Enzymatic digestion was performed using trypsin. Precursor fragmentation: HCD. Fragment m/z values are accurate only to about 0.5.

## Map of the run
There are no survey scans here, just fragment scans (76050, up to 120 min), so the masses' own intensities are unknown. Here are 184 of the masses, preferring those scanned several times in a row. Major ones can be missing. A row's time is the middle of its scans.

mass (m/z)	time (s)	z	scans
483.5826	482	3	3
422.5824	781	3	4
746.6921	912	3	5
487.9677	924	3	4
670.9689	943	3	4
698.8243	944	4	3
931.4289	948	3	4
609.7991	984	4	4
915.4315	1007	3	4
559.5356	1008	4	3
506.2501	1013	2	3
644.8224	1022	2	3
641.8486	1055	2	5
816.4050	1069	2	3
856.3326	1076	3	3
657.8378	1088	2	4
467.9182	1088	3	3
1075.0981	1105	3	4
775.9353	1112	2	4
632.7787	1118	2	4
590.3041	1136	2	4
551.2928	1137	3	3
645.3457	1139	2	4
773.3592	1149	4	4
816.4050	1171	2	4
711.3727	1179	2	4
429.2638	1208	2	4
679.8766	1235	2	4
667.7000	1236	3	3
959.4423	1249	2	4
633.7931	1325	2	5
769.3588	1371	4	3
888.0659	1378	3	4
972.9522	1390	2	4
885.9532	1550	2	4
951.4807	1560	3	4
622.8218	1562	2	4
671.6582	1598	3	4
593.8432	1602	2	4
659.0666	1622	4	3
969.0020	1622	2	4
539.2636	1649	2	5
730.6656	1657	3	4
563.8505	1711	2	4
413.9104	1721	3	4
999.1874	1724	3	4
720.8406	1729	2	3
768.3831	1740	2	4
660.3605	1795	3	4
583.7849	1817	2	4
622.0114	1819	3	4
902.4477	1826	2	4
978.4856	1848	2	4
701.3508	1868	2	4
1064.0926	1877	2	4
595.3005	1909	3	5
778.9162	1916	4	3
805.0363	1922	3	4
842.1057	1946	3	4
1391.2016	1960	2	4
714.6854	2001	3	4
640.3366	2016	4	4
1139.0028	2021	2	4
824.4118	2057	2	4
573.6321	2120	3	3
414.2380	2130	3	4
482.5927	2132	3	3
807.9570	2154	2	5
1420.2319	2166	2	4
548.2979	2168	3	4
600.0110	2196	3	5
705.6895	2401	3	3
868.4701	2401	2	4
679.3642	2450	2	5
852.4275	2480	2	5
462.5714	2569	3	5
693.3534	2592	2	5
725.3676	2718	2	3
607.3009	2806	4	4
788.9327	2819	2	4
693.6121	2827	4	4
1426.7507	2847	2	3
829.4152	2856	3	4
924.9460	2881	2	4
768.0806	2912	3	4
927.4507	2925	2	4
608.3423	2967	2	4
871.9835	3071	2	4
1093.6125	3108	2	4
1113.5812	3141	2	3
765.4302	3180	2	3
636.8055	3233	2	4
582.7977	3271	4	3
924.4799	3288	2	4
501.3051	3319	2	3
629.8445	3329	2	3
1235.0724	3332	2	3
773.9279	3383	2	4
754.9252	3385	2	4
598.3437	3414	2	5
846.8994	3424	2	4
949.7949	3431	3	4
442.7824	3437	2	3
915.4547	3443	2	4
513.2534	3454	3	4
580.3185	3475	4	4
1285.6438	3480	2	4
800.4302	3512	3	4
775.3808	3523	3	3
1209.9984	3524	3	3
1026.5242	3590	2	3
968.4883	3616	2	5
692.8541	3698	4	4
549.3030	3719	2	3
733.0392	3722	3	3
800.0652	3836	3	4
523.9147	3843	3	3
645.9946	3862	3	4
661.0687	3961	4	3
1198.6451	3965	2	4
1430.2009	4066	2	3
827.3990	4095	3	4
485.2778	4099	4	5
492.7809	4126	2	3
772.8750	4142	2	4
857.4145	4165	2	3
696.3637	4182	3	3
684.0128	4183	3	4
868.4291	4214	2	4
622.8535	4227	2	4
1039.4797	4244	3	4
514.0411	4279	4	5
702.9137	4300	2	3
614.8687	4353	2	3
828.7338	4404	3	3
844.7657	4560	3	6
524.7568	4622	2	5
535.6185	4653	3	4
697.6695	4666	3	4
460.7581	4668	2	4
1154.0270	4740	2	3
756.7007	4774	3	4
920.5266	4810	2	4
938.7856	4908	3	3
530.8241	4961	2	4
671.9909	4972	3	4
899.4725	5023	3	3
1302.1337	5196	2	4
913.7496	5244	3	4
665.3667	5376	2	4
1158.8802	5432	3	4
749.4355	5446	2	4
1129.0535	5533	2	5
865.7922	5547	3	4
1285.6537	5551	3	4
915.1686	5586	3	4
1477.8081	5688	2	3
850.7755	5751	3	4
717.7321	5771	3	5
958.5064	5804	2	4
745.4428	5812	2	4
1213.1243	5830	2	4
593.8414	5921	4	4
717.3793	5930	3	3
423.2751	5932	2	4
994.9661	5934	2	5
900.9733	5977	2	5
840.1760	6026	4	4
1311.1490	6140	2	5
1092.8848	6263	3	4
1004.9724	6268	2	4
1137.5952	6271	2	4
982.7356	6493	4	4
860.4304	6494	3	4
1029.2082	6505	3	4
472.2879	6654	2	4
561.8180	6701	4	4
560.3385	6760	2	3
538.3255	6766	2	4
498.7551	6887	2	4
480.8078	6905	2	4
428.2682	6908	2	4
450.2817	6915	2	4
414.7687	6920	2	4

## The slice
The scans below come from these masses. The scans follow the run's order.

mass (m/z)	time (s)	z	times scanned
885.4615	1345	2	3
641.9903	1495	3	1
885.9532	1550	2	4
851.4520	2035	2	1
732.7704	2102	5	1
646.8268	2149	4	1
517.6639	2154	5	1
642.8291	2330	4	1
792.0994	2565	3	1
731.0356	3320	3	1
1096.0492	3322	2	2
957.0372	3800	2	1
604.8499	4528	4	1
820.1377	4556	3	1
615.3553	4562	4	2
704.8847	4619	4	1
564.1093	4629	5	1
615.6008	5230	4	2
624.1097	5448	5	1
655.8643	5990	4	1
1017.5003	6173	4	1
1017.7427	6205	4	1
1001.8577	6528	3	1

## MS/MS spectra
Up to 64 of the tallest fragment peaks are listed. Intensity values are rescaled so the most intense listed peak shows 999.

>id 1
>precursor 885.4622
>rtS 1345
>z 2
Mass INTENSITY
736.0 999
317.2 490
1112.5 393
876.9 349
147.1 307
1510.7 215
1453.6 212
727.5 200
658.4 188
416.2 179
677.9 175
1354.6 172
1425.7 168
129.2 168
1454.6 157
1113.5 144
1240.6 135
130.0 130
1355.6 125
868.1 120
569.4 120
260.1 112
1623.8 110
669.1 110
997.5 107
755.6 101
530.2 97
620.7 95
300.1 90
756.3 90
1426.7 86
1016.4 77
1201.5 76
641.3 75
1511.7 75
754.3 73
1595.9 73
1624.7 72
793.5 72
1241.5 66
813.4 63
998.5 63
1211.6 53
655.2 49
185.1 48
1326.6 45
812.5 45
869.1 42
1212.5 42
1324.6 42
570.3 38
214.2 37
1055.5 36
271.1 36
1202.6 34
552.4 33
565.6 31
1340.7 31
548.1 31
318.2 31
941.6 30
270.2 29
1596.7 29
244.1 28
Annotated peaks: 147.1 (y1), 260.1 (y2), 317.2 (y3), 416.2 (y4), 530.2 (y5), 658.4 (y6), 1016.4 (y9), 1201.5 (y11), 736.0 (y13++), 793.5 (y14++), 185.1 (b2), 300.1 (b3), 569.4 (b5), 754.3 (b7), 997.5 (b9), 1112.5 (b10), 1240.6 (b11), 620.7 (b11++), 1354.6 (b12), 677.9 (b12++), 1453.6 (b13), 1510.7 (b14), 1623.8 (b15), 812.5 (b15++), 129.2 (y1-H2O), 641.3 (y6-NH3), 1340.7 (y12-NH3), 1326.6 (a12), 1425.7 (a13), 1595.9 (a15), 756.3 (y7-NH3 or b14++), 876.9 (p-H2O++), 570.3 (b5 M+1), 1113.5 (b10 M+1), 1202.6 (y11 M+1), 1241.5 (b11 M+1), 1355.6 (b12 M+1), 1454.6 (b13 M+1), 1511.7 (b14 M+1), 1624.7 (b15 M+1)
Assignment: LADLRGQNEDQNVGIK - near certain, 99%

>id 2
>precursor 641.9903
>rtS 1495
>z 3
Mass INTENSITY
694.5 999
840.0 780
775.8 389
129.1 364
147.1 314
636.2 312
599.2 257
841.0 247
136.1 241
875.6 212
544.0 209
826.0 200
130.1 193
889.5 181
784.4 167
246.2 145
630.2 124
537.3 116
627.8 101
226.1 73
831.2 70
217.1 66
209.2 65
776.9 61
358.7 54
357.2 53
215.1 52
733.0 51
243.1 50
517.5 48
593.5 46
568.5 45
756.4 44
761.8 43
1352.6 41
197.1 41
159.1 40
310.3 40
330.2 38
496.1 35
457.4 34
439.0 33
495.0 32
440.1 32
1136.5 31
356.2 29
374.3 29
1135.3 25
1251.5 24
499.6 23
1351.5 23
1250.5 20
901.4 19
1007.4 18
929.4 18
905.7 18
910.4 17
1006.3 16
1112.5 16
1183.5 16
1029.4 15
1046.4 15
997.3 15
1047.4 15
Annotated peaks: no ion series assigned
Assignment: no reliable match

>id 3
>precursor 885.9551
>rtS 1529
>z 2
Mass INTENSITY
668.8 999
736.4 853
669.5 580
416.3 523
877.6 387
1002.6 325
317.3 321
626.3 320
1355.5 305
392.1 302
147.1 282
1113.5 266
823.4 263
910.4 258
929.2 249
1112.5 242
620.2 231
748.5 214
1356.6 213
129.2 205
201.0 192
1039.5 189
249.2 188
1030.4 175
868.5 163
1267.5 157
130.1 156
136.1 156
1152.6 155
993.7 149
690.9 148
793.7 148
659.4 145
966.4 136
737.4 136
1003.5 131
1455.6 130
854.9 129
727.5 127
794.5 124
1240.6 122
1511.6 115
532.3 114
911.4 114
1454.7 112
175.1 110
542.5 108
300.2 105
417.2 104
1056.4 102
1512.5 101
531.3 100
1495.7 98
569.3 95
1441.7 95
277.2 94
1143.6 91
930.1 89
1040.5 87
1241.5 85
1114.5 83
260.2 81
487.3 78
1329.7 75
Relative to scan 1, this peptide measures about 0.99 Da heavier. Recurring here: scan 1's b3, b5, b10, b11, y1, y2, y3 and y4.
Annotated peaks: 147.1 (y1), 260.2 (y2), 317.3 (y3), 416.3 (y4), 531.3 (y5), 659.4 (y6), 300.2 (b3), 569.3 (b5), 626.3 (b6), 868.5 (b8), 1112.5 (b10), 1240.6 (b11), 1355.5 (b12), 1511.6 (b14), 129.2 (y1-H2O), 736.4 (b7-H2O or y13++), 1454.7 (b13 or y13-NH3), 417.2 (y4 M+1), 1241.5 (b11 M+1), 1356.6 (b12 M+1), 1512.5 (b14 M+1)
Assignment: LADLRGQNEDQN(+0.98)VGIK - very likely, 95%

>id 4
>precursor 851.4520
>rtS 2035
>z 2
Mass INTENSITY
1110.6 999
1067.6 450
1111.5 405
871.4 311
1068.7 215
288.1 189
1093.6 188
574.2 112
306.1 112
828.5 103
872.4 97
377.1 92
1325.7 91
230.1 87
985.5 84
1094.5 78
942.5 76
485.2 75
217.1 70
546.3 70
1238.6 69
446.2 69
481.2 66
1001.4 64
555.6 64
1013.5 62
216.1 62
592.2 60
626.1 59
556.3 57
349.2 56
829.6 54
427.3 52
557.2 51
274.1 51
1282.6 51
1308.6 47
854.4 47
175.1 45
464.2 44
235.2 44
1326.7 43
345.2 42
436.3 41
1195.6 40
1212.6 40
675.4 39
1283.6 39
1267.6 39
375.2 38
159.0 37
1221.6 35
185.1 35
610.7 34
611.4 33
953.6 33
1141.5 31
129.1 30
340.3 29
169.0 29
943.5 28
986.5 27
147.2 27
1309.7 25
Annotated peaks: 175.1 (y1), 274.1 (y2), 675.4 (y5), 871.4 (y7), 942.5 (y8), 1013.5 (y9), 1110.6 (y10), 1238.6 (y11), 1325.7 (y12), 235.2 (b2), 306.1 (b3), 377.1 (b4), 464.2 (b5), 592.2 (b6), 556.3 (y4-H2O), 854.4 (y7-NH3), 1093.6 (y10-NH3), 1221.6 (y11-NH3), 1308.6 (y12-NH3), 217.1 (b2-H2O), 288.1 (b3-H2O), 446.2 (b5-H2O), 1282.6 (b13-NH3), 349.2 (a4), 574.2 (y4 or b6-H2O), 872.4 (y7 M+1), 943.5 (y8 M+1), 1094.5 (y10-NH3 M+1), 1111.5 (y10 M+1), 1283.6 (b13-NH3 M+1), 1309.7 (y12-NH3 M+1), 1326.7 (y12 M+1)
Assignment: FSAASQPAAPVTK(+43.01)EVR - likely, 80%

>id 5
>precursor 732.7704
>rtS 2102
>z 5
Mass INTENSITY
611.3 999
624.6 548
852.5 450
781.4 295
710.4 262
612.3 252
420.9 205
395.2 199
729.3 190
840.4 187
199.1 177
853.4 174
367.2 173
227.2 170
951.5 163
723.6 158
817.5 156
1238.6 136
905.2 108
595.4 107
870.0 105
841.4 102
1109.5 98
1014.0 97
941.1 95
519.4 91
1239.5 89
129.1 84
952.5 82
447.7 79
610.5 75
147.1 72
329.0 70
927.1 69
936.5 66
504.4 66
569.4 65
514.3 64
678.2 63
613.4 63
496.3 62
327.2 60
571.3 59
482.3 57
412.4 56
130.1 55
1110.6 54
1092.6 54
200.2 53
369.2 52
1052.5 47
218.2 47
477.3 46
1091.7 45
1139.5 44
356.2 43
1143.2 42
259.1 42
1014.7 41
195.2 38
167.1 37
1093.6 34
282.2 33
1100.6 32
Annotated peaks: 147.1 (y1), 218.2 (y2), 519.4 (y5), 840.4 (y8), 420.9 (y8++), 477.3 (y9++), 905.2 (y16++), 1092.6 (y19++), 1143.2 (y20++), 1014.0 (y27+++), 395.2 (b4), 1139.5 (b11), 1238.6 (b12), 870.0 (b16++), 941.1 (b25+++), 129.1 (y1-H2O), 936.5 (y9-NH3), 367.2 (a4), 729.3 (p-H2O^5), 841.4 (y8 M+1), 1239.5 (b12 M+1)
Assignment: LSGHPEFEAGNVHTDFIPQHHKDLLPSHSTIAK - near certain, 99%

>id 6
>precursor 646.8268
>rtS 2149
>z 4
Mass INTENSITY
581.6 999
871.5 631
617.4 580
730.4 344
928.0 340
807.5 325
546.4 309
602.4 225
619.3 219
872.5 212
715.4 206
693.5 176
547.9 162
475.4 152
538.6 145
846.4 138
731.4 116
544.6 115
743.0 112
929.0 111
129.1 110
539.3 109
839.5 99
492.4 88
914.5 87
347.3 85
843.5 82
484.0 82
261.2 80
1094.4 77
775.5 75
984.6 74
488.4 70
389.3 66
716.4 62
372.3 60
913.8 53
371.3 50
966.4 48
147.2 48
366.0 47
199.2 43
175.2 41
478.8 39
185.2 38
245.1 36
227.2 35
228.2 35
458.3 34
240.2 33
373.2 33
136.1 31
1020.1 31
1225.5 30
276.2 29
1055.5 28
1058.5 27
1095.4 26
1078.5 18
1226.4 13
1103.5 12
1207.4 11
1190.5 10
Annotated peaks: 175.2 (y1), 276.2 (y2), 347.3 (y3), 475.4 (y4), 546.4 (y5), 617.4 (y6), 730.4 (y7), 366.0 (y7++), 843.5 (y8), 693.5 (b11++), 743.0 (b12++), 807.5 (b13++), 538.6 (b13+++), 871.5 (b14++), 581.6 (b14+++), 928.0 (b15++), 619.3 (b15+++), 984.6 (b16++), 1020.1 (b17++), 1055.5 (b18++), 458.3 (y4-NH3), 731.4 (y7 M+1)
Assignment: TM(+15.99)QRDDVTREHVEQILAAQATR - near certain, 98%

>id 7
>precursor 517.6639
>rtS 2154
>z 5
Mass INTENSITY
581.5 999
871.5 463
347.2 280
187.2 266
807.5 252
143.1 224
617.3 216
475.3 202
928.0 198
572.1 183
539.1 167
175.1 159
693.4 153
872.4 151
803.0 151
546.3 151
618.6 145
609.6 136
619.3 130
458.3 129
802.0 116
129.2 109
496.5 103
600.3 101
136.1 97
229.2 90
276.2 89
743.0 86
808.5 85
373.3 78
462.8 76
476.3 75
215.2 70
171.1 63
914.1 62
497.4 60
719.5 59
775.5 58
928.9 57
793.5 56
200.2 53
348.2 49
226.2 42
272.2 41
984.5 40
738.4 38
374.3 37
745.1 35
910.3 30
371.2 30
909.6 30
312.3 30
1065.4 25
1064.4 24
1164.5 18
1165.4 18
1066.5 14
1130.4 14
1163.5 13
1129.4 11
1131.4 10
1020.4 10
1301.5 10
The same neutral mass as scan 6, in a different charge state and at about the same time. Shared peaks include scan 6's b15++, b16++, y1, y2, y3, y4, y5 and y6.
Annotated peaks: 175.1 (y1), 276.2 (y2), 347.2 (y3), 475.3 (y4), 546.3 (y5), 617.3 (y6), 693.4 (b11++), 743.0 (b12++), 807.5 (b13++), 871.5 (b14++), 581.5 (b14+++), 928.0 (b15++), 984.5 (b16++), 458.3 (y4-NH3), 600.3 (y11++ or y6-NH3), 476.3 (y4 M+1)
Assignment: TM(+15.99)QRDDVTREHVEQILAAQATR - near certain, 99%

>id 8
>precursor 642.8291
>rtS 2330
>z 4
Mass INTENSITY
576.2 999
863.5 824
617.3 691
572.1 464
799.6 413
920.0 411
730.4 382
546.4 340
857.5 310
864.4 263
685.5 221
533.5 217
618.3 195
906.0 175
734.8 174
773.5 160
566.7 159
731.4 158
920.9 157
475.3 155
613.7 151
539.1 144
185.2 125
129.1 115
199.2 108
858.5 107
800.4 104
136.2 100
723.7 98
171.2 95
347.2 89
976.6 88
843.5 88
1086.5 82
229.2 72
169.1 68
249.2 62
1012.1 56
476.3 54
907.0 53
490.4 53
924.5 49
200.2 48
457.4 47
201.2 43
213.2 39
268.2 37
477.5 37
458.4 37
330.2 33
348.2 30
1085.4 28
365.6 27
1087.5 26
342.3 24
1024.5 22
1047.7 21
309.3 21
Relative to scan 6, the neutral mass is about 15.99 Da lighter. Shared peaks include that scan's y3, y4, y5, y6, y7 and y8. Moved by the same mass, divided by the ion's charge: that scan's b11++ to 685.5, b12++ to 734.8, b13++ to 799.6, b13+++ to 533.5, b14++ to 863.5.
Annotated peaks: 347.2 (y3), 475.3 (y4), 546.4 (y5), 617.3 (y6), 309.3 (y6++), 730.4 (y7), 843.5 (y8), 685.5 (b11++), 734.8 (b12++), 799.6 (b13++), 533.5 (b13+++), 863.5 (b14++), 576.2 (b14+++), 920.0 (b15++), 613.7 (b15+++), 976.6 (b16++), 1012.1 (b17++), 1047.7 (b18++), 330.2 (y3-NH3), 1085.4 (b9-H2O), 1086.5 (b9-NH3), 476.3 (y4 M+1), 618.3 (y6 M+1), 731.4 (y7 M+1), 1087.5 (b9-NH3 M+1)
Assignment: TMQRDDVTREHVEQILAAQATR - very likely, 90%

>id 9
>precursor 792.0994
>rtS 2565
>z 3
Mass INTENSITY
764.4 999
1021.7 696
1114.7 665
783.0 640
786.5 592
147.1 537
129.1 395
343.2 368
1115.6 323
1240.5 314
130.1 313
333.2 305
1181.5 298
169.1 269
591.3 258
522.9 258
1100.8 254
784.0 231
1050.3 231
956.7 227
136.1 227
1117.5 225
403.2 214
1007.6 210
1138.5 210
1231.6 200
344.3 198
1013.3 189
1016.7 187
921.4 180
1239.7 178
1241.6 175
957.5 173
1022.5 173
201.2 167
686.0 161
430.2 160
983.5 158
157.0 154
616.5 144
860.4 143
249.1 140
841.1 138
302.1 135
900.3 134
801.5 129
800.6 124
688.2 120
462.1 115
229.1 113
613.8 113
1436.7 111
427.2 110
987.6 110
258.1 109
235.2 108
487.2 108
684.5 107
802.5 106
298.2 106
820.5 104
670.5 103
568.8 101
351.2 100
Annotated peaks: 147.1 (y1), 333.2 (y3), 462.1 (y4), 1231.6 (y12), 616.5 (y12++), 351.2 (b6++), 430.2 (b8++), 987.6 (b9), 522.9 (b10++), 921.4 (b18++), 1021.7 (b20++), 1050.3 (b21++), 1114.7 (b22++), 258.1 (y2-H2O), 1100.8 (y22-H2O++), 684.5 (b6-NH3), 613.8 (b12-H2O++), 129.1 (a1 or y1-H2O)
Assignment: RVAVFQASQGVTALRSGLAEGEK - near certain, 99%

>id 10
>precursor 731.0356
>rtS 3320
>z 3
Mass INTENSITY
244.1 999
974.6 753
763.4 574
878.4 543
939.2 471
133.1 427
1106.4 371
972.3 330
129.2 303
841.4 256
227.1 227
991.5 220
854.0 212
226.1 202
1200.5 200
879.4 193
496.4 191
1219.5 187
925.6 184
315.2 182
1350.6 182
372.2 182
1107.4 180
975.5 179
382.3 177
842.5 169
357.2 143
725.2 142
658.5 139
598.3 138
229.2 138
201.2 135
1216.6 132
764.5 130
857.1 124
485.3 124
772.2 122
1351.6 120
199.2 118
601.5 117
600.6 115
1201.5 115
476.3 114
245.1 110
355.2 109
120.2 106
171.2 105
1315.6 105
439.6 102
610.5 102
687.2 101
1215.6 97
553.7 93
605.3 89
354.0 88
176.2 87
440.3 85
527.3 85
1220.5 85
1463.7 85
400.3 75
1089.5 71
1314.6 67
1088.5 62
Annotated peaks: 476.3 (y4), 605.3 (y5), 763.4 (y7), 382.3 (y7++), 878.4 (y8), 991.5 (y9), 496.4 (y9++), 1106.4 (y10), 553.7 (y10++), 1219.5 (y11), 610.5 (y11++), 1350.6 (y12), 1463.7 (y13), 854.0 (y15++), 939.2 (y17++), 974.6 (y18++), 244.1 (b2), 315.2 (b3), 372.2 (b4), 485.3 (b5), 841.4 (b8), 972.3 (b9), 1200.5 (b11), 129.2 (y1-H2O), 1088.5 (y10-H2O), 1089.5 (y10-NH3), 226.1 (b2-H2O), 227.1 (b2-NH3), 355.2 (b4-NH3), 354.0 (b4-H2O or y6++), 725.2 (p-H2O+++), 764.5 (y7 M+1), 842.5 (b8 M+1), 879.4 (y8 M+1), 1107.4 (y10 M+1), 1201.5 (b11 M+1), 1220.5 (y11 M+1), 1351.6 (y12 M+1)
Assignment: DQAGIDKIMIDLDGTENKSK - near certain, 99%

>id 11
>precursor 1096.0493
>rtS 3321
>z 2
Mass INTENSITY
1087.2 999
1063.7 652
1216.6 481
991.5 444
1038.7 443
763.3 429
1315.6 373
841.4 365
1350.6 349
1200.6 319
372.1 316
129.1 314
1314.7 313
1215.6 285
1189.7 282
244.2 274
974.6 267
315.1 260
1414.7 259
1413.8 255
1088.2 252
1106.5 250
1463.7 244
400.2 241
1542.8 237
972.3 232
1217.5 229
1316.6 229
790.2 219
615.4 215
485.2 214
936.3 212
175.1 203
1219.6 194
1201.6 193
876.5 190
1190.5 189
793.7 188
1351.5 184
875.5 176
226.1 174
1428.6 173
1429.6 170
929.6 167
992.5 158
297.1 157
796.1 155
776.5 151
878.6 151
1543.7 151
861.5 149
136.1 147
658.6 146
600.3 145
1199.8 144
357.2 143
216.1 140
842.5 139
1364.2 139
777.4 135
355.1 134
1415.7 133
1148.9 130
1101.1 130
The same neutral mass as scan 10, at another charge and at about the same time. Shared peaks include that scan's b11, y7, y9, y10, y11, y12, y13 and y18++.
Annotated peaks: 763.3 (y7), 991.5 (y9), 1106.5 (y10), 1219.6 (y11), 1350.6 (y12), 1463.7 (y13), 974.6 (y18++), 1038.7 (y19++), 244.2 (b2), 315.1 (b3), 372.1 (b4), 485.2 (b5), 600.3 (b6), 841.4 (b8), 972.3 (b9), 1200.6 (b11), 1428.6 (b13), 129.1 (y1-H2O), 226.1 (b2-H2O), 297.1 (b3-H2O), 355.1 (b4-NH3), 216.1 (a2 or y2-H2O), 1087.2 (p-H2O++), 842.5 (b8 M+1), 992.5 (y9 M+1), 1351.5 (y12 M+1), 1429.6 (b13 M+1)
Assignment: DQAGIDKIMIDLDGTENKSK - near certain, 99%

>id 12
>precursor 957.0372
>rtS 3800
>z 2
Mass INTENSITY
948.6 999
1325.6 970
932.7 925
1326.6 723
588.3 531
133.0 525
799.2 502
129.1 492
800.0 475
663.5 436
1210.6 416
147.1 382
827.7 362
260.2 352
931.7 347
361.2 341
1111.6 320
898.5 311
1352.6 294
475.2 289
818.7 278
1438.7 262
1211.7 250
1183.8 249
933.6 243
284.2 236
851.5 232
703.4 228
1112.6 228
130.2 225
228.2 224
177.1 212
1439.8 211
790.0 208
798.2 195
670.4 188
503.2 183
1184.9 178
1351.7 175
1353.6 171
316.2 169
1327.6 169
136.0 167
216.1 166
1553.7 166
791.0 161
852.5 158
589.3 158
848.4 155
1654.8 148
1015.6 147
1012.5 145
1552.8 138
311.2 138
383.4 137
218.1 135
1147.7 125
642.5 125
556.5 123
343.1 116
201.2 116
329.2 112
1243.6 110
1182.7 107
Annotated peaks: no ion series assigned
Assignment: unassigned

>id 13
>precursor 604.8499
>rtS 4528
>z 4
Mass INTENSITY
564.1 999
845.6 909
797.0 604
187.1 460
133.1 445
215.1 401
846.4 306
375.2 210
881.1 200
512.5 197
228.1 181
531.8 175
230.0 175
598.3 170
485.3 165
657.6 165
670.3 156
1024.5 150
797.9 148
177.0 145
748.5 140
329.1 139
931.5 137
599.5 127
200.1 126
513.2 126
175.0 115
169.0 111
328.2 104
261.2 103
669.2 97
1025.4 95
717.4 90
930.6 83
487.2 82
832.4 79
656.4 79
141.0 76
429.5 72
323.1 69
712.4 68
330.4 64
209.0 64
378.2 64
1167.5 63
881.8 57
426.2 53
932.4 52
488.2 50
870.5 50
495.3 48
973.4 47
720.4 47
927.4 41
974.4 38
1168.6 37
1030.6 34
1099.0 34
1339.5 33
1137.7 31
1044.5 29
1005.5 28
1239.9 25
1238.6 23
Annotated peaks: 175.0 (y1), 717.4 (y6), 832.4 (y7), 931.5 (y8), 1030.6 (y9), 1167.5 (y10), 1238.6 (y11), 670.3 (y12++), 797.0 (y15++), 531.8 (y15+++), 845.6 (y16++), 564.1 (y16+++), 881.1 (y17++), 930.6 (y18++), 215.1 (b2), 328.2 (b3), 429.5 (b4), 656.4 (b6), 187.1 (a2), 748.5 (y14++ or b22+++), 932.4 (y8 M+1), 1168.6 (y10 M+1)
Assignment: TLLTQVAPPGVTAHVVDVAKMIR - near certain, 99%

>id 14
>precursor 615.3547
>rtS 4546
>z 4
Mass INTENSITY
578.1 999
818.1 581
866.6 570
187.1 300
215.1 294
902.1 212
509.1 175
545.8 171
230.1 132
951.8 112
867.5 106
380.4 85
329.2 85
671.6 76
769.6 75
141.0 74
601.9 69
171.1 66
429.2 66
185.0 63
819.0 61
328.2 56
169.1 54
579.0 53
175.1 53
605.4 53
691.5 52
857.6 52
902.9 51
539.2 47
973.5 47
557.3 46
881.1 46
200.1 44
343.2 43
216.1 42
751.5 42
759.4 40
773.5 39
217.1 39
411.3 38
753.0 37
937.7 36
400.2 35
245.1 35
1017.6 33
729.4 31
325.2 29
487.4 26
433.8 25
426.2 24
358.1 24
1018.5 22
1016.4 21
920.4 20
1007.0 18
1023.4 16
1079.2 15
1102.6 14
Against scan 13, this peptide measures about 42.02 Da heavier. Recurring here: scan 13's b2, b3, b4 and y1. Moved by the same mass, divided by the ion's charge: that scan's y6 to 759.4, y8 to 973.5, y12++ to 691.5, y15++ to 818.1, y15+++ to 545.8.
Annotated peaks: 175.1 (y1), 759.4 (y6), 380.4 (y6++), 973.5 (y8), 605.4 (y10++), 691.5 (y12++), 769.6 (y14++), 818.1 (y15++), 545.8 (y15+++), 866.6 (y16++), 578.1 (y16+++), 902.1 (y17++), 951.8 (y18++), 215.1 (b2), 328.2 (b3), 429.2 (b4), 557.3 (b5), 329.2 (b6++), 411.3 (b4-H2O), 187.1 (a2)
Assignment: TLLTQVAPPGVTAHVVDVAK(+42.01)MIR - toss-up, 60%

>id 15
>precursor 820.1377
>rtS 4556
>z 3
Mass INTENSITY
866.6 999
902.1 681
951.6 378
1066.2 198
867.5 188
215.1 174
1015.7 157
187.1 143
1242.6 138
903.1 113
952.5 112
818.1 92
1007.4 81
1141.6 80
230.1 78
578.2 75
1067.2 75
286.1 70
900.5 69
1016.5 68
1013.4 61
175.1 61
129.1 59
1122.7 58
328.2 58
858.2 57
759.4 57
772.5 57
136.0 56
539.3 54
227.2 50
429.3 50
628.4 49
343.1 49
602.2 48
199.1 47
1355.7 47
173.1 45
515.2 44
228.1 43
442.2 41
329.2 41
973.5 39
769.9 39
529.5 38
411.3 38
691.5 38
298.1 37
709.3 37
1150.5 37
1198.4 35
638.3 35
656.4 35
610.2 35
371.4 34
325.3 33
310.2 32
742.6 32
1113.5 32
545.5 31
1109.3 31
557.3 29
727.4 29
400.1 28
Against scan 13, the neutral mass is about 42.02 Da heavier. Shared peaks include that scan's b2, b3, b4, b6 and y1. Moved by the same mass, divided by the ion's charge: scan 13's y6 to 759.4, y8 to 973.5, y12++ to 691.5, y15++ to 818.1, y16++ to 866.6.
Annotated peaks: 175.1 (y1), 759.4 (y6), 973.5 (y8), 691.5 (y12++), 818.1 (y15++), 866.6 (y16++), 902.1 (y17++), 951.6 (y18++), 1015.7 (y19++), 1066.2 (y20++), 1122.7 (y21++), 215.1 (b2), 328.2 (b3), 429.3 (b4), 557.3 (b5), 656.4 (b6), 727.4 (b7), 1007.4 (y19-NH3++), 310.2 (b3-H2O), 638.3 (b6-H2O), 709.3 (b7-H2O), 187.1 (a2)
Assignment: TLLTQVAPPGVTAHVVDVAK(+42.01)MIR - likely, 70%

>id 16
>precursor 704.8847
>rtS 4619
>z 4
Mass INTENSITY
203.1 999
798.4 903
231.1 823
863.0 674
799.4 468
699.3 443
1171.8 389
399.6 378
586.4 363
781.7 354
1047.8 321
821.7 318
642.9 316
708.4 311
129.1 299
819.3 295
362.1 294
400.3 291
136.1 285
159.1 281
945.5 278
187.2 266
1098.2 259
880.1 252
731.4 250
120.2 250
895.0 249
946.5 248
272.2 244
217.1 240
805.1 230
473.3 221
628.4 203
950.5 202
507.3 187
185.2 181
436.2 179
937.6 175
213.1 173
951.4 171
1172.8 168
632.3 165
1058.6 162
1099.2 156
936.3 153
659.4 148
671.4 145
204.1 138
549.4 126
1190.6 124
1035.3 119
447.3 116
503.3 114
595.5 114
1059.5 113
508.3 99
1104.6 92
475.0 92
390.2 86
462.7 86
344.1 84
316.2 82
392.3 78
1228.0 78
Annotated peaks: 798.4 (y7), 945.5 (y8), 473.3 (y8++), 1058.6 (y9), 1047.8 (y18++), 1098.2 (y19++), 781.7 (y20+++), 1228.0 (y21++), 863.0 (y22+++), 231.1 (b2), 362.1 (b3), 880.1 (b15++), 129.1 (y1-H2O), 213.1 (b2-H2O), 344.1 (b3-H2O), 203.1 (a2), 462.7 (y12+++ or b8++), 586.4 (y10++ or y15+++), 819.3 (b7-H2O or y21+++), 1171.8 (y20++ or y10), 799.4 (y7 M+1), 1059.5 (y9 M+1)
Assignment: MVMLFTNSHTIRDVILFPAMRPVK - very likely, 90%

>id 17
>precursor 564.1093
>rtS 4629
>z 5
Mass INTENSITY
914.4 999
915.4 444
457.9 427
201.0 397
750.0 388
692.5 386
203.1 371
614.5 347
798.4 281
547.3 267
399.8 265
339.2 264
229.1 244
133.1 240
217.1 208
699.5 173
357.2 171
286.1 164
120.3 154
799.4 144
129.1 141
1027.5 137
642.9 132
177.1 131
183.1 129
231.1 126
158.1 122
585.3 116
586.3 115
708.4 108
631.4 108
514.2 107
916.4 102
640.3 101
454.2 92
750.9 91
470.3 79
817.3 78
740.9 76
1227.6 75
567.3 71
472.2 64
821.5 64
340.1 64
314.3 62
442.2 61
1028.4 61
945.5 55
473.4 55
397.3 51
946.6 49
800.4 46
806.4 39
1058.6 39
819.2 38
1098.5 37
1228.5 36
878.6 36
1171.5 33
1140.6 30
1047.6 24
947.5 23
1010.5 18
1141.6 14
The same neutral mass as scan 16, at another charge and at about the same time. The peaks in common include scan 16's b2, y7, y8 and y18++.
Annotated peaks: 798.4 (y7), 399.8 (y7++), 945.5 (y8), 878.6 (y15++), 1047.6 (y18++), 231.1 (b2), 129.1 (y1-H2O), 229.1 (y2-NH3), 203.1 (a2), 120.3 (immonium F), 799.4 (y7 M+1)
Assignment: MVMLFTNSHTIRDVILFPAMRPVK - very likely, 90%

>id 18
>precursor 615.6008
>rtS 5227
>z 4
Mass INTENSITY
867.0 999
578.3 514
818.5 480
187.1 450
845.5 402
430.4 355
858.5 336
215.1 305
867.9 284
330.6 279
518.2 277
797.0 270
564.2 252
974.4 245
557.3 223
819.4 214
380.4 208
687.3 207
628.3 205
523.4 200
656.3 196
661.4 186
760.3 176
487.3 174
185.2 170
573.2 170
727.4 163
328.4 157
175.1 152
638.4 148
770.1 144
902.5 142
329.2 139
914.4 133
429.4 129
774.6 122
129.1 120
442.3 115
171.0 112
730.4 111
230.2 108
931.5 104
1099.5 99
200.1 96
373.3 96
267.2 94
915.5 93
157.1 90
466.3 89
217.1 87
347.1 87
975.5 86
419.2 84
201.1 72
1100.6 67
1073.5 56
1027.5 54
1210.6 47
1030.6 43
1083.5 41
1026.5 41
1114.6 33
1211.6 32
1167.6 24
Relative to scan 13, this peptide measures about 43.00 Da heavier. Recurring here: scan 13's b2, b6 and y1. Shifted by that mass, divided by the ion's charge: scan 13's y6 to 760.3, y8 to 974.4, y9 to 1073.5, y10 to 1210.6, y15++ to 818.5.
Annotated peaks: 175.1 (y1), 419.2 (y3), 661.4 (y5), 760.3 (y6), 974.4 (y8), 1073.5 (y9), 1210.6 (y10), 770.1 (y14++), 818.5 (y15++), 867.0 (y16++), 578.3 (y16+++), 902.5 (y17++), 215.1 (b2), 557.3 (b5), 656.3 (b6), 727.4 (b7), 157.1 (y1-H2O), 187.1 (a2), 975.5 (y8 M+1), 1211.6 (y10 M+1)
Assignment: TLLTQVAPPGVTAHVVDVAK(+43.01)MIR - very likely, 85%

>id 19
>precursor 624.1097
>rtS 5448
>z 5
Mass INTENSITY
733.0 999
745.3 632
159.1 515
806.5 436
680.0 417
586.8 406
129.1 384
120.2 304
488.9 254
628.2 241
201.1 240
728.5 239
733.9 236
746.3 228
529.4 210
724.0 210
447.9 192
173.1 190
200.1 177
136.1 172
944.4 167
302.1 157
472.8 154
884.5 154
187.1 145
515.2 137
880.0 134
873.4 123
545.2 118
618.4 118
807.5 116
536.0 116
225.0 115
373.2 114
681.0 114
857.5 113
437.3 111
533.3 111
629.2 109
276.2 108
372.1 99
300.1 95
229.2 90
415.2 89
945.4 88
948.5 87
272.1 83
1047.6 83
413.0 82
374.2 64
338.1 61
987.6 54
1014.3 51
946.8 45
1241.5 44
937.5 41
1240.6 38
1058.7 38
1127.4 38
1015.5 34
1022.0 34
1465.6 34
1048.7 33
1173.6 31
Annotated peaks: 276.2 (y2), 533.3 (y4), 745.3 (y6), 373.2 (y6++), 873.4 (y7), 437.3 (y7++), 944.4 (y8), 472.8 (y8++), 529.4 (y9++), 586.8 (y10++), 680.0 (y11++), 884.5 (y14++), 1014.3 (y16++), 225.0 (b2), 338.1 (b3), 545.2 (b9++), 733.0 (b12++), 488.9 (b12+++), 806.5 (b13++), 880.0 (b14++), 515.2 (y4-H2O), 724.0 (b12-H2O++), 120.2 (immonium F), 159.1 (immonium W), 746.3 (y6 M+1), 945.4 (y8 M+1)
Assignment: HSLLEHSREFLDFFWDIAKPDQETR - near certain, 99%

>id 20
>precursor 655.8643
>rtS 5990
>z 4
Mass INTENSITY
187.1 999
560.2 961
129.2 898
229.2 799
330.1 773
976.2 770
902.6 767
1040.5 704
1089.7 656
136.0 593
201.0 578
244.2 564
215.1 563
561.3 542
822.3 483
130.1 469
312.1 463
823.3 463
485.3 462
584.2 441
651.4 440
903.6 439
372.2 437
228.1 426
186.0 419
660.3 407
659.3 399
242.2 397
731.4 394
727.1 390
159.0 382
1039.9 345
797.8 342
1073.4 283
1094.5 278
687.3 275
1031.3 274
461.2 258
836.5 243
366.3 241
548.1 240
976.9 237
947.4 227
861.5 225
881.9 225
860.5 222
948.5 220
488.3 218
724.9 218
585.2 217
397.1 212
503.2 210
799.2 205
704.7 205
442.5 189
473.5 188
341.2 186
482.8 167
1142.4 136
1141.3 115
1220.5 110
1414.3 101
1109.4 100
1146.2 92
Annotated peaks: 244.2 (y2), 372.2 (y3), 485.3 (y4), 731.4 (y6), 366.3 (y6++), 860.5 (y7), 947.4 (y8), 1094.5 (y9), 548.1 (y9++), 797.8 (y13++), 902.6 (y15++), 976.2 (y16++), 1040.5 (y17++), 1089.7 (y18++), 727.1 (y18+++), 1146.2 (y19++), 836.5 (y21+++), 229.2 (b2), 330.1 (b3), 129.2 (y1-H2O), 312.1 (b3-H2O), 201.0 (a2)
Assignment: LDTLVQFPIRDLDFSEFVIKPK - near certain, 99%

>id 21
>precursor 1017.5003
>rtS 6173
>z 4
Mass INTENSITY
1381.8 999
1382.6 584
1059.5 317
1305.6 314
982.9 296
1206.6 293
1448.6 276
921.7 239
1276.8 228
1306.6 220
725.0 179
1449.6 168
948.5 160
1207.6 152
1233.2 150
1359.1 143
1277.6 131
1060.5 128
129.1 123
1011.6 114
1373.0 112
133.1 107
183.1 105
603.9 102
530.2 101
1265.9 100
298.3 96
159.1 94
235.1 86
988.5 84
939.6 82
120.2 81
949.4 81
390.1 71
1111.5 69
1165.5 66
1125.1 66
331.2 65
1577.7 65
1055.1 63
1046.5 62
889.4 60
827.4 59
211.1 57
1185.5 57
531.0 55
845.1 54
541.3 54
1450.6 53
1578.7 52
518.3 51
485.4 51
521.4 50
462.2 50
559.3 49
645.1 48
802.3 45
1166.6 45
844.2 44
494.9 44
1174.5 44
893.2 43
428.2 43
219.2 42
Annotated peaks: 390.1 (y3), 518.3 (y4), 948.5 (y7), 1448.6 (y12), 725.0 (y12++), 1577.7 (y13), 1111.5 (y19++), 1233.2 (y21++), 1276.8 (y22++), 1381.8 (y24++), 921.7 (y24+++), 462.2 (b4), 889.4 (b8), 988.5 (b9), 494.9 (b9++), 1059.5 (b10), 530.2 (b10++), 1206.6 (b11), 603.9 (b11++), 1305.6 (b12), 1359.1 (b25++), 129.1 (y1-H2O), 559.3 (b5-NH3), 120.2 (immonium F), 159.1 (immonium W), 949.4 (y7 M+1), 1060.5 (b10 M+1), 1207.6 (b11 M+1), 1306.6 (b12 M+1), 1449.6 (y12 M+1), 1578.7 (y13 M+1)
Assignment: KIGYNPDTVAFVPISGWNGDNMLEPSANMPWFKGWK - very likely, 90%

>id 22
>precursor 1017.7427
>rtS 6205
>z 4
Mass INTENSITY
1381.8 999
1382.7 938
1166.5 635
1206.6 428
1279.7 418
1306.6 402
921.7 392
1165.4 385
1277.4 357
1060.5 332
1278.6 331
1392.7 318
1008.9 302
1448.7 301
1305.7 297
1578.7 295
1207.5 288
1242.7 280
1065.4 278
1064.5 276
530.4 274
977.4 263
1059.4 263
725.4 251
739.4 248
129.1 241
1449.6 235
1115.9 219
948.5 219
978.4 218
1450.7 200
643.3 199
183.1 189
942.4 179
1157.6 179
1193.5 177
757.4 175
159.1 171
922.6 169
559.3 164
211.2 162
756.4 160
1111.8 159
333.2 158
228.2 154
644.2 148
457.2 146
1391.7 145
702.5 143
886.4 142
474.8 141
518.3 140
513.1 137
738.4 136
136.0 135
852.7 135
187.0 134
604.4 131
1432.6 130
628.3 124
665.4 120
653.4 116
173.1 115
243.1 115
Annotated peaks: 333.2 (y2), 518.3 (y4), 665.4 (y5), 948.5 (y7), 474.8 (y7++), 725.4 (y12++), 1578.7 (y13), 1111.8 (y19++), 1277.4 (y22++), 1381.8 (y24++), 921.7 (y24+++), 1060.5 (y28+++), 1059.4 (b10), 530.4 (b10++), 1206.6 (b11), 1305.7 (b12), 653.4 (b12++), 1008.9 (b19++), 129.1 (y1-H2O), 1432.6 (y12-NH3), 559.3 (b5-NH3), 136.0 (immonium Y), 159.1 (immonium W), 1207.5 (b11 M+1)
Assignment: KIGYNPDTVAFVPISGWNGDNMLEPSAN(+0.98)MPWFKGWK - toss-up, 45%; KIGYNPDTVAFVPISGWN(+0.98)GDNMLEPSANMPWFKGWK - long shot, 15%

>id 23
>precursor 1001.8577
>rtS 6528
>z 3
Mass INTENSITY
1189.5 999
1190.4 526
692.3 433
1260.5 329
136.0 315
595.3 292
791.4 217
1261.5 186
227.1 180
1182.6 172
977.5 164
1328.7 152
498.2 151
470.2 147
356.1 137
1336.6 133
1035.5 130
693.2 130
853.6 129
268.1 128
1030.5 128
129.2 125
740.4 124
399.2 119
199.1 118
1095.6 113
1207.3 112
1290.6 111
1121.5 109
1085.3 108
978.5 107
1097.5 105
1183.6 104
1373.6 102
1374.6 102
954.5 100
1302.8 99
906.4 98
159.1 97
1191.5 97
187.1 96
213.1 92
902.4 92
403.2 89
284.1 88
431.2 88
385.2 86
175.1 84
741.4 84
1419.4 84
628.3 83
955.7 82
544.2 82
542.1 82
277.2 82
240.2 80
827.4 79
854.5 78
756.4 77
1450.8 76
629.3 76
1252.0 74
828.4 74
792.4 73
Annotated peaks: 175.1 (y1), 595.3 (y4), 692.3 (y5), 791.4 (y6), 906.4 (y7), 977.5 (y8), 1189.5 (y10), 1260.5 (y11), 1373.6 (y12), 227.1 (b2), 356.1 (b3), 740.4 (b7), 954.5 (b9), 1182.6 (b11), 1035.5 (b10-H2O), 199.1 (a2), 136.0 (immonium Y), 693.2 (y5 M+1), 792.4 (y6 M+1), 978.5 (y8 M+1), 1183.6 (b11 M+1), 1190.4 (y10 M+1), 1261.5 (y11 M+1), 1374.6 (y12 M+1)
Assignment: ILEPGMVLTVEP(+15.99)GLYIAPDADVPEQYR isolated at M+2 - very likely, 85%

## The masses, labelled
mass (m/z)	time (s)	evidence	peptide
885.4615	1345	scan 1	LADLRGQNEDQNVGIK
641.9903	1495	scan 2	not assigned
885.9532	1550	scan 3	LADLRGQNEDQN(+0.98)VGIK
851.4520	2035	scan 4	FSAASQPAAPVTK(+43.01)EVR (uncertain)
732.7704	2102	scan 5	LSGHPEFEAGNVHTDFIPQHHKDLLPSHSTIAK
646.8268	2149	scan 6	TM(+15.99)QRDDVTREHVEQILAAQATR
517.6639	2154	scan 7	TM(+15.99)QRDDVTREHVEQILAAQATR
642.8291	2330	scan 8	TMQRDDVTREHVEQILAAQATR
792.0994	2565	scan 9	RVAVFQASQGVTALRSGLAEGEK
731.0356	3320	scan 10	DQAGIDKIMIDLDGTENKSK
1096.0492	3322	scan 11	DQAGIDKIMIDLDGTENKSK
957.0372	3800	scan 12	not assigned
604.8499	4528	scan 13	TLLTQVAPPGVTAHVVDVAKMIR
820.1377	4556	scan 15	TLLTQVAPPGVTAHVVDVAK(+42.01)MIR (uncertain)
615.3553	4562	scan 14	TLLTQVAPPGVTAHVVDVAK(+42.01)MIR (uncertain)
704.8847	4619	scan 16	MVMLFTNSHTIRDVILFPAMRPVK
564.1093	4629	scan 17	MVMLFTNSHTIRDVILFPAMRPVK
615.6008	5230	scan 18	TLLTQVAPPGVTAHVVDVAK(+43.01)MIR
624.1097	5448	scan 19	HSLLEHSREFLDFFWDIAKPDQETR
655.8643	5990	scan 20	LDTLVQFPIRDLDFSEFVIKPK
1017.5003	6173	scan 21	KIGYNPDTVAFVPISGWNGDNMLEPSANMPWFKGWK
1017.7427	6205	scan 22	KIGYNPDTVAFVPISGWNGDNMLEPSAN(+0.98)MPWFKGWK (only a guess)
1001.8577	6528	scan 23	ILEPGMVLTVEP(+15.99)GLYIAPDADVPEQYR isolated at M+2